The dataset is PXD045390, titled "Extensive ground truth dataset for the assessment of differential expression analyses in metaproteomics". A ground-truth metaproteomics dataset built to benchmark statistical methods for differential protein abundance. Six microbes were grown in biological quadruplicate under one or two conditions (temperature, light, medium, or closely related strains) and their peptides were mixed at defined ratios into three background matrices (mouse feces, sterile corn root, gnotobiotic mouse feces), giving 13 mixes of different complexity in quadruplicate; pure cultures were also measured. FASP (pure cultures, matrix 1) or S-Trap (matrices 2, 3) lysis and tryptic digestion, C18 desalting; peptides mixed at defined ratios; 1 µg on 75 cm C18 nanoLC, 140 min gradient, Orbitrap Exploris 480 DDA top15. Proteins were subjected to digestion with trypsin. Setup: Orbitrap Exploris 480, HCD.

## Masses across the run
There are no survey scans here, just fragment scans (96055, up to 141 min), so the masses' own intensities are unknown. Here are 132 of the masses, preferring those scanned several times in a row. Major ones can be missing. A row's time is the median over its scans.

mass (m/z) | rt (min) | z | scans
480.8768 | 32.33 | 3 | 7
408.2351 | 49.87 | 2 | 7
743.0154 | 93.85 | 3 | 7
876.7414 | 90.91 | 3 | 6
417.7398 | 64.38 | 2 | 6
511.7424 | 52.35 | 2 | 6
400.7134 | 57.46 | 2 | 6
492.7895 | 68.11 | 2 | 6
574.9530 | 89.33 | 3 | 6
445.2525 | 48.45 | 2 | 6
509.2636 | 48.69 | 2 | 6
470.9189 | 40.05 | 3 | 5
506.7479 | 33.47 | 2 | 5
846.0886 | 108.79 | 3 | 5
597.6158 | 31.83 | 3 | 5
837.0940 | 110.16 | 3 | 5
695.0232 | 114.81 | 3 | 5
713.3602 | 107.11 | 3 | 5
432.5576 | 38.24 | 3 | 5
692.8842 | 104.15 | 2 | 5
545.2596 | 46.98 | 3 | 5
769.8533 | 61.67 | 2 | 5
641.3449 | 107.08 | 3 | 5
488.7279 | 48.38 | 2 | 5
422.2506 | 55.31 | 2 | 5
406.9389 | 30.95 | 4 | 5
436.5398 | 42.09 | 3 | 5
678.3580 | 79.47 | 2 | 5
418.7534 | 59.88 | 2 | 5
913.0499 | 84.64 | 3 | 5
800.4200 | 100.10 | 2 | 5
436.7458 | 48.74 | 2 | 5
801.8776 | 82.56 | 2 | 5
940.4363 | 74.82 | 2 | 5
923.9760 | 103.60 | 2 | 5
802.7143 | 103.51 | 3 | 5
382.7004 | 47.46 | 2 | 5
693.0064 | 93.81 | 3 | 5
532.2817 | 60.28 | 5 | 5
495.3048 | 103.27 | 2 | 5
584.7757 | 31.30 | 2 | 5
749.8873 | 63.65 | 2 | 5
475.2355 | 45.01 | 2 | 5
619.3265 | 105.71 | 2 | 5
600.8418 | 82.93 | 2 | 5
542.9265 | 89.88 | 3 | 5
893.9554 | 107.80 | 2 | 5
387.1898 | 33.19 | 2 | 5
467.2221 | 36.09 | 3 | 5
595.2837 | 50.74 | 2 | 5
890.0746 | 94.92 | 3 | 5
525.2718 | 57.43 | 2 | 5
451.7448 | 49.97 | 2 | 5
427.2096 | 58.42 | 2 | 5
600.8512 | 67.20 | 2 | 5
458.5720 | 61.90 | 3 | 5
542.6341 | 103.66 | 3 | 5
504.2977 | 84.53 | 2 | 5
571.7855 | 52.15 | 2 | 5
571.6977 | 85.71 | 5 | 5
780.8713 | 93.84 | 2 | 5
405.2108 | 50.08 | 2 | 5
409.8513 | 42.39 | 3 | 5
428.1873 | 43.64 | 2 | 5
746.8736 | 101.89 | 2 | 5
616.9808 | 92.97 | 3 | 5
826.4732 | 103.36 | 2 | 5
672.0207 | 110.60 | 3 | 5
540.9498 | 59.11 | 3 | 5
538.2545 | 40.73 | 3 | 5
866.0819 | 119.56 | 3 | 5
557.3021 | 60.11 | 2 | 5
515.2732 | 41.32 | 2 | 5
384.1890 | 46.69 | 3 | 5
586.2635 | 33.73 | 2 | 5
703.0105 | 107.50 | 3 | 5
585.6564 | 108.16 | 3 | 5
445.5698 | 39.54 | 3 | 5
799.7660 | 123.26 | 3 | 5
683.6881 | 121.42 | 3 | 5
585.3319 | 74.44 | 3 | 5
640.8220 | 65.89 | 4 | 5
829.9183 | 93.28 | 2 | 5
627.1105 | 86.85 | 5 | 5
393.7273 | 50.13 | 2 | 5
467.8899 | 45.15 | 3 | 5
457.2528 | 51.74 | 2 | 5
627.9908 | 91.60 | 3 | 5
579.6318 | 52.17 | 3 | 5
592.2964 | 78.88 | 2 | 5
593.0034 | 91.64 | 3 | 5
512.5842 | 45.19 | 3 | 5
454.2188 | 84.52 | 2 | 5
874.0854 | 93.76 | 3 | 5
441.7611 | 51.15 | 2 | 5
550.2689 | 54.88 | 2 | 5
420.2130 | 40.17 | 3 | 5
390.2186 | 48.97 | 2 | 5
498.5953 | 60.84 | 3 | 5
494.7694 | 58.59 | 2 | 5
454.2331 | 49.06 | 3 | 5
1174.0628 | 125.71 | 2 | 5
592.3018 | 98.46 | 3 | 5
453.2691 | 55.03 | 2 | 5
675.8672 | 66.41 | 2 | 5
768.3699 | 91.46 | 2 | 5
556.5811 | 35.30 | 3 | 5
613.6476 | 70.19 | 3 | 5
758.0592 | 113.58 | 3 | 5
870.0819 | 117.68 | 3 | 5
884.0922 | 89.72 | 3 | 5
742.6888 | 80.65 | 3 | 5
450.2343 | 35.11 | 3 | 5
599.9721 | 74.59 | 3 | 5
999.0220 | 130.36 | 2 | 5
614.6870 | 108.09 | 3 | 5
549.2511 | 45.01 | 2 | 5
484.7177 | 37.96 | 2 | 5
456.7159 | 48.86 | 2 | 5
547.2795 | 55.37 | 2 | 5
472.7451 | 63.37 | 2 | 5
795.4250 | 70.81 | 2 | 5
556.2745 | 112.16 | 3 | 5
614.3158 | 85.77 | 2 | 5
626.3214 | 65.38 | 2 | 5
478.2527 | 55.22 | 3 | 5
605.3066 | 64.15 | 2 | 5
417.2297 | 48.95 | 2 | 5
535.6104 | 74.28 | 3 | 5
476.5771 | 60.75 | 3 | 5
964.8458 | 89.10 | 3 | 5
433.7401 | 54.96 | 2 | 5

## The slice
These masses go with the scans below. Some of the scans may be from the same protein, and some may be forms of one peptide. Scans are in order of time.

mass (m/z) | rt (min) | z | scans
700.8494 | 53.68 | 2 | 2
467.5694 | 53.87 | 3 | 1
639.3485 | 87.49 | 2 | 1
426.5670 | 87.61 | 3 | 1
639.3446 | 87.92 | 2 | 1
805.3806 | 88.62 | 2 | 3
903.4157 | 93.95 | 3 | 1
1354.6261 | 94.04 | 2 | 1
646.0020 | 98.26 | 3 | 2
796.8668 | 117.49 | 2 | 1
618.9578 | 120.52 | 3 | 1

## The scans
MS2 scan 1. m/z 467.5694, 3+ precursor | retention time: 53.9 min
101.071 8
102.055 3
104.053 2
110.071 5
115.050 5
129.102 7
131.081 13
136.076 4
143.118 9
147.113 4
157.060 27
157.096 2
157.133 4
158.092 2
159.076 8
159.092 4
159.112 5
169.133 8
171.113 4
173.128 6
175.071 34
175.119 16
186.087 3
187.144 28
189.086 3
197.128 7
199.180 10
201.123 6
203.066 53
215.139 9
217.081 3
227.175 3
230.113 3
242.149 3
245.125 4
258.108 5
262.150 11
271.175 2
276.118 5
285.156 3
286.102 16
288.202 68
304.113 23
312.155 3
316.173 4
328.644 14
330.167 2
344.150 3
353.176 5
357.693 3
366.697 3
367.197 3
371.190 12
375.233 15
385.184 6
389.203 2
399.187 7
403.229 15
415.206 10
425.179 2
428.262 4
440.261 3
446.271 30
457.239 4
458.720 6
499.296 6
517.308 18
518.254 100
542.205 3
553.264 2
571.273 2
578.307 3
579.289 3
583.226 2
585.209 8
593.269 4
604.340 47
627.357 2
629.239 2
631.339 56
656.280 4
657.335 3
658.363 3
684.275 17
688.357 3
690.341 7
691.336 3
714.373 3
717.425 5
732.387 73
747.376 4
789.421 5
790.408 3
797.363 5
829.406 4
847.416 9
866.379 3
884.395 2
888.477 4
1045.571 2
ID: TGEHC(+57.02)VLSAAISR
Certainty: 0.99
Peak assignments: 175.119 y1, 262.150 y2, 375.233 y3, 446.271 y4, 517.308 y5, 604.340 y6, 717.425 y7, 159.076 b2, 425.179 b4, 585.209 b5, 684.275 b6, 797.363 b7, 399.187 b7^2, 884.395 b8, 158.092 y1-NH3, 245.125 y2-NH3, 428.262 y4-H2O, 499.296 y5-H2O, 866.379 b8-H2O, 131.081 a2, 656.280 a6, 230.113 internal SAA, 102.055 immonium E, 110.071 immonium H
Likely interfering peptide: SDTIDDLR/2 at m/z 467.73, with 203.066 b2, 288.202 y2, 304.113 b3, 403.229 y3, 518.254 y4, 631.339 y5, 732.387 y6, 847.416 y7

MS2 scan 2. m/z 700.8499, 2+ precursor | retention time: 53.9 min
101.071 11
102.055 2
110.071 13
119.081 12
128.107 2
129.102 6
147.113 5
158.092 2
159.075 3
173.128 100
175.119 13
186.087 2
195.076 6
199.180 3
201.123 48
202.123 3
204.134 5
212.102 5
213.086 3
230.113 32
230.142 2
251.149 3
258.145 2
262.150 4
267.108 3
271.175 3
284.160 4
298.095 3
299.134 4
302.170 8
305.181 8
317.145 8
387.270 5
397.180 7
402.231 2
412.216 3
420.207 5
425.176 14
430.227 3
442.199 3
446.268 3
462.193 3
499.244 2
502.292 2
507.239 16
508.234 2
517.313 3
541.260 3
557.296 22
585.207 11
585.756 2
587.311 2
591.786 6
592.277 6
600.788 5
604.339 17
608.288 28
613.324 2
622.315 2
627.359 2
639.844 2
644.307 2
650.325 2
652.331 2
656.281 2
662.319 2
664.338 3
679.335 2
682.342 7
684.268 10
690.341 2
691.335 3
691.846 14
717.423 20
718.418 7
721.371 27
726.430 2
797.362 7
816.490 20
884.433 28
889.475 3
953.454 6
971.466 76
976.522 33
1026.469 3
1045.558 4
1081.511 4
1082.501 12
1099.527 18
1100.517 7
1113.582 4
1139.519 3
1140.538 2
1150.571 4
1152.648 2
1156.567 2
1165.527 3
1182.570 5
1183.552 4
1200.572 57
The same neutral mass as scan 1, at another charge and at about the same time. Shared peaks include that scan's b6, b7, y1, y2, y4, y5, y6 and y7.
ID: TGEHC(+57.02)VLSAAISR
Certainty: 0.99
Peak assignments: 175.119 y1, 262.150 y2, 446.268 y4, 517.313 y5, 604.339 y6, 717.423 y7, 816.490 y8, 976.522 y9, 1113.582 y10, 557.296 y10^2, 650.325 y12^2, 159.075 b2, 425.176 b4, 585.207 b5, 684.268 b6, 797.362 b7, 1026.469 b10, 158.092 y1-NH3, 587.311 y6-NH3, 397.180 a4, 656.281 a6, 691.846 precursor-H2O^2, 212.102 internal SAA-H2O, 230.113 internal SAA, 102.055 immonium E, 110.071 immonium H
Likely interfering peptide: TVTQSYLTSDTGK/2 at m/z 700.85, with 147.113 y1, 201.123 b2, 204.134 y2, 302.170 b3, 305.181 y3, 420.207 y4, 430.227 b4, 507.239 y5, 608.288 y6, 721.371 y7, 884.433 y8, 971.466 y9, 1099.527 y10, 1200.572 y11

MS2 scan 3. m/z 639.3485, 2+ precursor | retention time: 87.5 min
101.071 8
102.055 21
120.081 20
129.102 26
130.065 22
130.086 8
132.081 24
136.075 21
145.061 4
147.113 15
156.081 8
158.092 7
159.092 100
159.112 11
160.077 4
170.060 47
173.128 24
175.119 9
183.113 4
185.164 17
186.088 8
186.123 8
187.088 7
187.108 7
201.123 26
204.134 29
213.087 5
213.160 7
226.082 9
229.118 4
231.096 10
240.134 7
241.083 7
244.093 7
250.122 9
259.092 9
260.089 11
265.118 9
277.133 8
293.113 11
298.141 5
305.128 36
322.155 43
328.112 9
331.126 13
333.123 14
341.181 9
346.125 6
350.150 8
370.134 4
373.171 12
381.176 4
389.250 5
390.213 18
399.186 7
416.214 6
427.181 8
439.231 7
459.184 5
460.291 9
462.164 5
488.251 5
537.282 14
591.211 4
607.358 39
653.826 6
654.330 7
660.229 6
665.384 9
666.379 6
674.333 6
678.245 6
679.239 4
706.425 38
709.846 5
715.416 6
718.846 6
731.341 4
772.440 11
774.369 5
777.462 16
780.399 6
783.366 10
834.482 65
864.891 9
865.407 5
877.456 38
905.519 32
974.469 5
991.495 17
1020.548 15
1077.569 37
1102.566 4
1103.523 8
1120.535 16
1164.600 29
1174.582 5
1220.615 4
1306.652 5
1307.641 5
ID: LSGDAGAVFATIR
Certainty: 0.99
Peak assignments: 175.119 y1, 389.250 y3, 460.291 y4, 607.358 y5, 706.425 y6, 777.462 y7, 834.482 y8, 905.519 y9, 1020.548 y10, 1077.569 y11, 1164.600 y12, 201.123 b2, 373.171 b4, 158.092 y1-NH3, 183.113 b2-H2O, 240.134 b3-H2O, 173.128 a2, 244.093 internal GDA, 260.089 internal SGD, 331.126 internal SGDA, 120.081 immonium F
Likely interfering peptide: WYEESVENPDKFWGK/3 at m/z 638.63, with 147.113 y1, 204.134 y2, 350.150 b2, 390.213 y3, 537.282 y4, 780.399 y6, 877.456 y7, 991.495 y8, 1120.535 y9

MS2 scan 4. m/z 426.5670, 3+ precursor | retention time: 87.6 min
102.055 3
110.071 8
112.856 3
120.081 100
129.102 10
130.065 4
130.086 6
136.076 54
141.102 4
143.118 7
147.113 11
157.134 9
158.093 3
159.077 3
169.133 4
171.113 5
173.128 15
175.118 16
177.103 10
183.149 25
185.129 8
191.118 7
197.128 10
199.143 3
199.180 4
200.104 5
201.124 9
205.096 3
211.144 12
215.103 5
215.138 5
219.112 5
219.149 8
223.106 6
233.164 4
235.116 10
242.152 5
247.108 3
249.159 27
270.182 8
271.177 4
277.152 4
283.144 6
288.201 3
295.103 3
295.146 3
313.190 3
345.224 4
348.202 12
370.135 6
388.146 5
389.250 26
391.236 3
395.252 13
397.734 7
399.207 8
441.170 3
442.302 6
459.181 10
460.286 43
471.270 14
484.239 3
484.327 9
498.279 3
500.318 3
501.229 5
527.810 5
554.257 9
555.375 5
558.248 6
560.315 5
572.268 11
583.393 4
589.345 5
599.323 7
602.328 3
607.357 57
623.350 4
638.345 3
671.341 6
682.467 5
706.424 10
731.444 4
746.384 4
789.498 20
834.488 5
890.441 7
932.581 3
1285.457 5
Same neutral mass as scan 3, in a different charge state and at about the same time. The peaks in common include that scan's b2, y1, y3, y4, y5, y6 and y8.
ID: LSGDAGAVFATIR
Certainty: 0.99
Peak assignments: 175.118 y1, 288.201 y2, 389.250 y3, 460.286 y4, 607.357 y5, 706.424 y6, 834.488 y8, 201.124 b2, 501.229 b6, 572.268 b7, 671.341 b8, 158.093 y1-NH3, 271.177 y2-NH3, 589.345 y5-H2O, 554.257 b7-H2O, 173.128 a2, 200.104 internal AGA, 120.081 immonium F

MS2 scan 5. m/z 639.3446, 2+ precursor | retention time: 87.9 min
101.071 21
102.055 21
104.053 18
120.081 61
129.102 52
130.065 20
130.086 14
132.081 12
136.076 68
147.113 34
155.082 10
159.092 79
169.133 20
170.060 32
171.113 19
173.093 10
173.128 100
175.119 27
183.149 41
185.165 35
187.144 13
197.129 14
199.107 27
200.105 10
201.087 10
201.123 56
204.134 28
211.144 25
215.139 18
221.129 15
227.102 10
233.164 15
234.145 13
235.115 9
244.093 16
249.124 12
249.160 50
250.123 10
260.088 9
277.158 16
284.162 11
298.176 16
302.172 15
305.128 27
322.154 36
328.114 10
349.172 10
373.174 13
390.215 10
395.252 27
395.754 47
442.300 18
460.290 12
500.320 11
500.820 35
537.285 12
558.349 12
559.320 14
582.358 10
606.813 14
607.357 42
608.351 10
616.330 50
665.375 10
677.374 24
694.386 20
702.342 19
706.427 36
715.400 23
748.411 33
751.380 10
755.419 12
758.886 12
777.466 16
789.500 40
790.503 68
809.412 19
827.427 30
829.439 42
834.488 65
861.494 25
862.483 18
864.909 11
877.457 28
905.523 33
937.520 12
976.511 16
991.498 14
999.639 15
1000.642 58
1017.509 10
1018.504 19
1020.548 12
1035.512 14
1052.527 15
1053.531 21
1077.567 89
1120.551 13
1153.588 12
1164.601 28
Same neutral mass as scan 4, at another charge and at about the same time. The peaks in common include that scan's b2, y1, y4, y5, y6 and y8.
ID: LSGDAGAVFATIR
Certainty: 0.99
Peak assignments: 175.119 y1, 460.290 y4, 607.357 y5, 706.427 y6, 777.466 y7, 834.488 y8, 905.523 y9, 1020.548 y10, 1077.567 y11, 1164.601 y12, 201.123 b2, 373.174 b4, 173.128 a2, 200.105 internal AGA, 244.093 internal GDA, 260.088 internal SGD, 120.081 immonium F
Likely interfering peptide: WYEESVENPDKFWGK/3 at m/z 638.63, with 147.113 y1, 204.134 y2, 390.215 y3, 537.285 y4, 665.375 y5, 877.457 y7, 991.498 y8, 1120.551 y9

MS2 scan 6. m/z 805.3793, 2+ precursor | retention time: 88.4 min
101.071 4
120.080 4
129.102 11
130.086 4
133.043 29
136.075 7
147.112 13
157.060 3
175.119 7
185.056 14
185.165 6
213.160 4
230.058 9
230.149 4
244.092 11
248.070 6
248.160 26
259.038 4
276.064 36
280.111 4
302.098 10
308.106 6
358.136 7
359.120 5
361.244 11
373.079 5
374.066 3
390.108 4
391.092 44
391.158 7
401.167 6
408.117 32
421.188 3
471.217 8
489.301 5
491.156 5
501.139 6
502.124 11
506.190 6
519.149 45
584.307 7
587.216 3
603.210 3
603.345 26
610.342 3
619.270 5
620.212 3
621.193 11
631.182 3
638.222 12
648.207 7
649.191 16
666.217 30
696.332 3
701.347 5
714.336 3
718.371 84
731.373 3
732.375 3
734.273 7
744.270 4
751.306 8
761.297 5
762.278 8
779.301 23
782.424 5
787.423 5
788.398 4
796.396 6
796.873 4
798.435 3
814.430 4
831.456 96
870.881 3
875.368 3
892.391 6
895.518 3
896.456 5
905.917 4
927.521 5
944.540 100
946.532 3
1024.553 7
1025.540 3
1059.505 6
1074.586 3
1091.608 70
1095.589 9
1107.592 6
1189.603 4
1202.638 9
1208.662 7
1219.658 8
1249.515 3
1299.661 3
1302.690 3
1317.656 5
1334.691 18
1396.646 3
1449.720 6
ID: C(+57.02)DDQFLIDNQITK
Certainty: 0.99
Peak assignments: 147.112 y1, 248.160 y2, 361.244 y3, 489.301 y4, 603.345 y5, 718.371 y6, 831.456 y7, 944.540 y8, 1091.608 y9, 1219.658 y10, 610.342 y10^2, 1334.691 y11, 1449.720 y12, 276.064 b2, 391.092 b3, 519.149 b4, 666.217 b5, 779.301 b6, 892.391 b7, 1249.515 b10, 129.102 y1-H2O, 130.086 y1-NH3, 230.149 y2-H2O, 701.347 y6-NH3, 814.430 y7-NH3, 927.521 y8-NH3, 1074.586 y9-NH3, 1202.638 y10-NH3, 1317.656 y11-NH3, 373.079 b3-H2O, 501.139 b4-H2O, 502.124 b4-NH3, 648.207 b5-H2O, 649.191 b5-NH3, 761.297 b6-H2O, 762.278 b6-NH3, 133.043 a1, 248.070 a2, 491.156 a4, 638.222 a5, 751.306 a6, 796.873 precursor-NH3^2, 244.092 internal DQ, 358.136 internal DNQ, 359.120 internal DDQ, 391.158 internal DQF, 471.217 internal IDNQ, 506.190 internal DDQF, 101.071 immonium Q, 120.080 immonium F

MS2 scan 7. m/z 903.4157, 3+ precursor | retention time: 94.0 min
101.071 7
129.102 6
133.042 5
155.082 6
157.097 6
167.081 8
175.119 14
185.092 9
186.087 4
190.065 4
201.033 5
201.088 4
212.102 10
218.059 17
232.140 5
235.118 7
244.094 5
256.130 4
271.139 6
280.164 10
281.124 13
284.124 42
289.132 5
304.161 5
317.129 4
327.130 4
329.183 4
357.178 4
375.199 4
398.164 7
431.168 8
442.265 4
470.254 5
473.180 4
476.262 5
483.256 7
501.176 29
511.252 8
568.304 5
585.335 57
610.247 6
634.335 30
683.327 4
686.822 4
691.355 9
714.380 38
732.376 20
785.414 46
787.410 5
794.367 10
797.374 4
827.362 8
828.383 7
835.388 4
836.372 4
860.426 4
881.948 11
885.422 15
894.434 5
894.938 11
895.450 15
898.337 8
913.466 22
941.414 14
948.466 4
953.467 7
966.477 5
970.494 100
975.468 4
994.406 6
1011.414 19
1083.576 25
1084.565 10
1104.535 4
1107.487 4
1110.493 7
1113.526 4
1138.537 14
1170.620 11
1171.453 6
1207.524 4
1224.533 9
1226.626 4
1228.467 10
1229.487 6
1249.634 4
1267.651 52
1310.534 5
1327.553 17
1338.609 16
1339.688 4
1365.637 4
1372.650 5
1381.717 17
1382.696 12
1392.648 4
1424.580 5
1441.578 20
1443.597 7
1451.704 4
ID: GC(+57.02)PGEPNDAIC(+57.02)GVNPSLGQAEPLAER
Certainty: 0.99
Peak assignments: 175.119 y1, 304.161 y2, 375.199 y3, 585.335 y5, 714.380 y6, 785.414 y7, 913.466 y8, 970.494 y9, 1083.576 y10, 1170.620 y11, 1267.651 y12, 634.335 y12^2, 1381.717 y13, 691.355 y13^2, 1104.535 y21^2, 218.059 b2, 501.176 b5, 898.337 b9, 1011.414 b10, 1171.453 b11, 1228.467 b12, 1327.553 b13, 1441.578 b14, 568.304 y5-NH3, 895.450 y8-H2O, 953.467 y9-NH3, 1249.634 y12-H2O, 732.376 y14-NH3^2, 994.406 b10-NH3, 190.065 a2, 473.180 a5, 129.102 internal GV-CO, 155.082 internal PG, 157.097 internal GV, 167.081 internal PS-H2O, 185.092 internal PS, 186.087 internal GQ, 201.088 internal AE, 212.102 internal PN, 271.139 internal GVN, 284.124 internal PGE, 317.129 internal C(+57.02)GV, 327.130 internal PND, 398.164 internal GEPN, 431.168 internal C(+57.02)GVN, 483.256 internal PSLGQ, 511.252 internal PNDAI, 610.247 internal PGEPND, 101.071 immonium Q, 133.042 immonium C(cam)

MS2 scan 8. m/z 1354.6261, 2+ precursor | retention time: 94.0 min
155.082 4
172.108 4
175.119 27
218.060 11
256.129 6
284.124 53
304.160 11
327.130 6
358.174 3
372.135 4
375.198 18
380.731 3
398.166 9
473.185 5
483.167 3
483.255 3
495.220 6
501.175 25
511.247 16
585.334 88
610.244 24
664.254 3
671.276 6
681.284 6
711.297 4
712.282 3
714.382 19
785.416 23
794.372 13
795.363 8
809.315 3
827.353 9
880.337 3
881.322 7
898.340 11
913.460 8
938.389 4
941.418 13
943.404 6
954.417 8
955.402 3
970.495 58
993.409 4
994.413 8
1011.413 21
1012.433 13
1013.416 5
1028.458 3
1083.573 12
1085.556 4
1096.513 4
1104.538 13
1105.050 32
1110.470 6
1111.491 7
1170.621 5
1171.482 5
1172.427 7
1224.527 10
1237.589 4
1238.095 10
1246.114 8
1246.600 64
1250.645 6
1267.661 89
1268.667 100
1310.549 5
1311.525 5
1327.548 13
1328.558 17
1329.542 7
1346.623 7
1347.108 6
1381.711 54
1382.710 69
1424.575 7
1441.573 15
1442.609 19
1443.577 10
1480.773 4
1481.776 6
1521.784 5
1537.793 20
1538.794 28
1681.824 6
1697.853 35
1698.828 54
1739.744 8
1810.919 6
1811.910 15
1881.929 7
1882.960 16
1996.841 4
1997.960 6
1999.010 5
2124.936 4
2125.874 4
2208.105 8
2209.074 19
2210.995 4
Same neutral mass as scan 7, at another charge and at about the same time. The peaks in common include that scan's y7, y8, y9, y10, y11, y12, y13 and y21^2.
ID: GC(+57.02)PGEPNDAIC(+57.02)GVNPSLGQAEPLAER
Certainty: 0.99
Peak assignments: 175.119 y1, 304.160 y2, 375.198 y3, 585.334 y5, 714.382 y6, 785.416 y7, 913.460 y8, 970.495 y9, 1083.573 y10, 1170.621 y11, 1267.661 y12, 1381.711 y13, 1480.773 y14, 1537.793 y15, 1697.853 y16, 1810.919 y17, 1881.929 y18, 2208.105 y21, 1104.538 y21^2, 1246.114 y24^2, 218.060 b2, 372.135 b4, 501.175 b5, 712.282 b7, 898.340 b9, 1011.413 b10, 1327.548 b13, 1441.573 b14, 358.174 y3-NH3, 1250.645 y12-NH3, 1237.589 y24-NH3^2, 483.167 b5-H2O, 880.337 b9-H2O, 881.322 b9-NH3, 993.409 b10-H2O, 994.413 b10-NH3, 1424.575 b14-NH3, 155.082 internal PG, 284.124 internal PGE, 327.130 internal PND, 398.166 internal GEPN, 483.255 internal PSLGQ, 495.220 internal PGEPN, 511.247 internal PNDAI, 610.244 internal PGEPND, 671.276 internal PNDAIC(+57.02), 1238.095 y24-NH3^2 13C, 1268.667 y12 13C, 1328.558 b13 13C, 1382.710 y13 13C, 1481.776 y14 13C, 1538.794 y15 13C

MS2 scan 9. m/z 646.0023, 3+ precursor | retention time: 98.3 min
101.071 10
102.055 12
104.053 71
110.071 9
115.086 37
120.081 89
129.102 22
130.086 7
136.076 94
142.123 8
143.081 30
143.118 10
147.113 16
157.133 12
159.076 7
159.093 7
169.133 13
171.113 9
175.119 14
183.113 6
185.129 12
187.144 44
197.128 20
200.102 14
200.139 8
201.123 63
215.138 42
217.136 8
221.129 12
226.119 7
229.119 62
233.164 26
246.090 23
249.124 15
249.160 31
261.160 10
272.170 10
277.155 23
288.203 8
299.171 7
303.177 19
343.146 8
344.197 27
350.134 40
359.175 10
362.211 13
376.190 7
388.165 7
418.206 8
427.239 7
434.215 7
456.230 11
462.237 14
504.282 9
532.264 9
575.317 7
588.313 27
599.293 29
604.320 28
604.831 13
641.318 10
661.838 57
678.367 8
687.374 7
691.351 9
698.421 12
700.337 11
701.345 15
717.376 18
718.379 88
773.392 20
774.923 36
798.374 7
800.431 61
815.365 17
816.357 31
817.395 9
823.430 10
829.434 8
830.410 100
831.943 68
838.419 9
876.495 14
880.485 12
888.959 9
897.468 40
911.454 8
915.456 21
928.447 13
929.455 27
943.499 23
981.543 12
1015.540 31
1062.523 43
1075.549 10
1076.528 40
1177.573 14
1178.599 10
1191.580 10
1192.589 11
ID: AAMNLIDAERAELLYSR
Certainty: 0.99
Peak assignments: 175.119 y1, 504.282 y8^2, 604.320 y10^2, 661.838 y11^2, 718.379 y12^2, 774.923 y13^2, 831.943 y14^2, 897.468 y15^2, 143.081 b2, 388.165 b4, 823.430 y14-NH3^2, 888.959 y15-NH3^2, 115.086 a2, 359.175 internal MNL, 102.055 immonium E, 104.053 immonium M, 136.076 immonium Y
Likely interfering peptide: VEFDPQLWEK/2 at m/z 645.82, with 147.113 y1, 229.119 b2, 462.237 y3, 575.317 y4, 800.431 y6, 915.456 y7, 1062.523 y8

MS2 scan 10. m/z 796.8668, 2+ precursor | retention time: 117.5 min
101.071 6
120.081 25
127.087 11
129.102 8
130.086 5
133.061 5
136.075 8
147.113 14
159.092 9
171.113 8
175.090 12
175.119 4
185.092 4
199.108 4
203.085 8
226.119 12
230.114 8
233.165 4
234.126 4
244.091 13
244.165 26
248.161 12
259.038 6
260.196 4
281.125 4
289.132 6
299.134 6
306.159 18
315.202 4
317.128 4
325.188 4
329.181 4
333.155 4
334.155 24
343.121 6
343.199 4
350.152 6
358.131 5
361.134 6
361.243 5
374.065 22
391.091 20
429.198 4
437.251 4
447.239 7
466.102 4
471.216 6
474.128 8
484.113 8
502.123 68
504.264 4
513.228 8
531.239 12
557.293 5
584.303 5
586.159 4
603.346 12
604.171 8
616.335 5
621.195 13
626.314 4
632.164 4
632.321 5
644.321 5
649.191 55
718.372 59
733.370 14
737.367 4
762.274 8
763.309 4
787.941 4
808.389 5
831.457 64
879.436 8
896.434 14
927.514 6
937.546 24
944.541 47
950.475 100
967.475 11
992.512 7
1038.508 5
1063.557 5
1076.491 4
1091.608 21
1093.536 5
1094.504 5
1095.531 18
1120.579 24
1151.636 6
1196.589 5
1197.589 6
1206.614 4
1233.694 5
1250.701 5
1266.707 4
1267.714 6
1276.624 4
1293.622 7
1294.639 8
Compared with scan 6, the neutral mass is about 17.02 Da lighter. Shared peaks include scan 6's y1, y2, y3, y5, y6, y7, y8 and y9. Shifted by that mass: scan 6's b2 to 259.038, b3 to 374.065, b4 to 502.123, b5 to 649.191, b6 to 762.274.
ID: C(+39.99)DDQFLIDNQITK
Certainty: 0.75
Other candidates: something else, probability 0.25
Peak assignments: 147.113 y1, 248.161 y2, 361.243 y3, 603.346 y5, 718.372 y6, 831.457 y7, 944.541 y8, 1091.608 y9, 259.038 b2, 374.065 b3, 502.123 b4, 649.191 b5, 762.274 b6, 129.102 y1-H2O, 130.086 y1-NH3, 927.514 y8-NH3, 484.113 b4-H2O, 632.164 b5-NH3, 474.128 a4, 621.195 a5, 325.188 internal QIT-H2O, 343.199 internal QIT, 471.216 internal IDNQ, 101.071 immonium Q, 120.081 immonium F

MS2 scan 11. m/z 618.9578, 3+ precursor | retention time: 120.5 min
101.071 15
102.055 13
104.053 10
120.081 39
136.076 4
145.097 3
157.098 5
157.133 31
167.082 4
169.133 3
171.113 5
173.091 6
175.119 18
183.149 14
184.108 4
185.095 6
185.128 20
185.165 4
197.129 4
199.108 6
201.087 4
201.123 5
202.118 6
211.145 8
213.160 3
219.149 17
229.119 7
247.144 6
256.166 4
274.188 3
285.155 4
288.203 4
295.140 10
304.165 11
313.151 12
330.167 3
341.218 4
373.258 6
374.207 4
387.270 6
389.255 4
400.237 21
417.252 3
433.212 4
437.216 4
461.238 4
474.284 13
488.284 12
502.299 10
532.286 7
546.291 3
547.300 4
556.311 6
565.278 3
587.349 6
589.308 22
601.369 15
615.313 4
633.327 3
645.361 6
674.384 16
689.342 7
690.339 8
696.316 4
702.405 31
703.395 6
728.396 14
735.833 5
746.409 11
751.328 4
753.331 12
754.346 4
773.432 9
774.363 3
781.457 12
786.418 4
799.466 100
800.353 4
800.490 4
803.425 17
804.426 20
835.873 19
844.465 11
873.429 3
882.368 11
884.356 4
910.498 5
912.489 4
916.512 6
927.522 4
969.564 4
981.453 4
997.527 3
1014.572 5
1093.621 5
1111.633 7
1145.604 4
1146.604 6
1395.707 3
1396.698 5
ID: unassigned
A peptide near this m/z would explain some peaks: VGFLDLTPSQPTVDVLR/3 at m/z 619.67, with 157.098 b2, 175.119 y1, 288.203 y2, 304.165 b3, 387.270 y3, 417.252 b4, 502.299 y4, 601.369 y5, 645.361 b6, 746.409 b7, 799.466 y7, 927.522 y8

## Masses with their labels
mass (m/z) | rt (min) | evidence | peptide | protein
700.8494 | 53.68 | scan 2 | TGEHC(+57.02)VLSAAISR | Thiamin/hydroxymethyl pyrimidine-binding YkoF putative domain-containing protein (Q1MAZ9)
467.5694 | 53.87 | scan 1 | TGEHC(+57.02)VLSAAISR | Thiamin/hydroxymethyl pyrimidine-binding YkoF putative domain-containing protein (Q1MAZ9)
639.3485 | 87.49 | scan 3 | LSGDAGAVFATIR | Thiamin/hydroxymethyl pyrimidine-binding YkoF putative domain-containing protein (Q1MAZ9)
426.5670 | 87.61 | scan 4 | LSGDAGAVFATIR | Thiamin/hydroxymethyl pyrimidine-binding YkoF putative domain-containing protein (Q1MAZ9)
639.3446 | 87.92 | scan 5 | LSGDAGAVFATIR | Thiamin/hydroxymethyl pyrimidine-binding YkoF putative domain-containing protein (Q1MAZ9)
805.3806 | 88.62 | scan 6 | C(+57.02)DDQFLIDNQITK | Pfk family kinase (Q1MN20)
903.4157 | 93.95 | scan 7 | GC(+57.02)PGEPNDAIC(+57.02)GVNPSLGQAEPLAER | Thiamin/hydroxymethyl pyrimidine-binding YkoF putative domain-containing protein (Q1MAZ9)
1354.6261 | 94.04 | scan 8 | GC(+57.02)PGEPNDAIC(+57.02)GVNPSLGQAEPLAER | Thiamin/hydroxymethyl pyrimidine-binding YkoF putative domain-containing protein (Q1MAZ9)
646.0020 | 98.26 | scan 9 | AAMNLIDAERAELLYSR | Pfk family kinase (Q1MN20)
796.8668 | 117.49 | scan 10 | C(+39.99)DDQFLIDNQITK (uncertain) | Pfk family kinase (Q1MN20), if the peptide is right
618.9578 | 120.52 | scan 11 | unknown | -

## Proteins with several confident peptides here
- Scans 1, 2, 3, 4, 5, 7 and 8: 3 peptides of Thiamin/hydroxymethyl pyrimidine-binding YkoF putative domain-containing protein (RL4399, Q1MAZ9, Rhizobium johnstonii). These scans cover residues 66-104 and 163-175 of its 210 residues.
- Scans 6 and 9: 2 peptides of Pfk family kinase (RL0143, Q1MN20, Rhizobium johnstonii). These scans cover residues 20-49 of its 330 residues. Scan 10 may belong here too.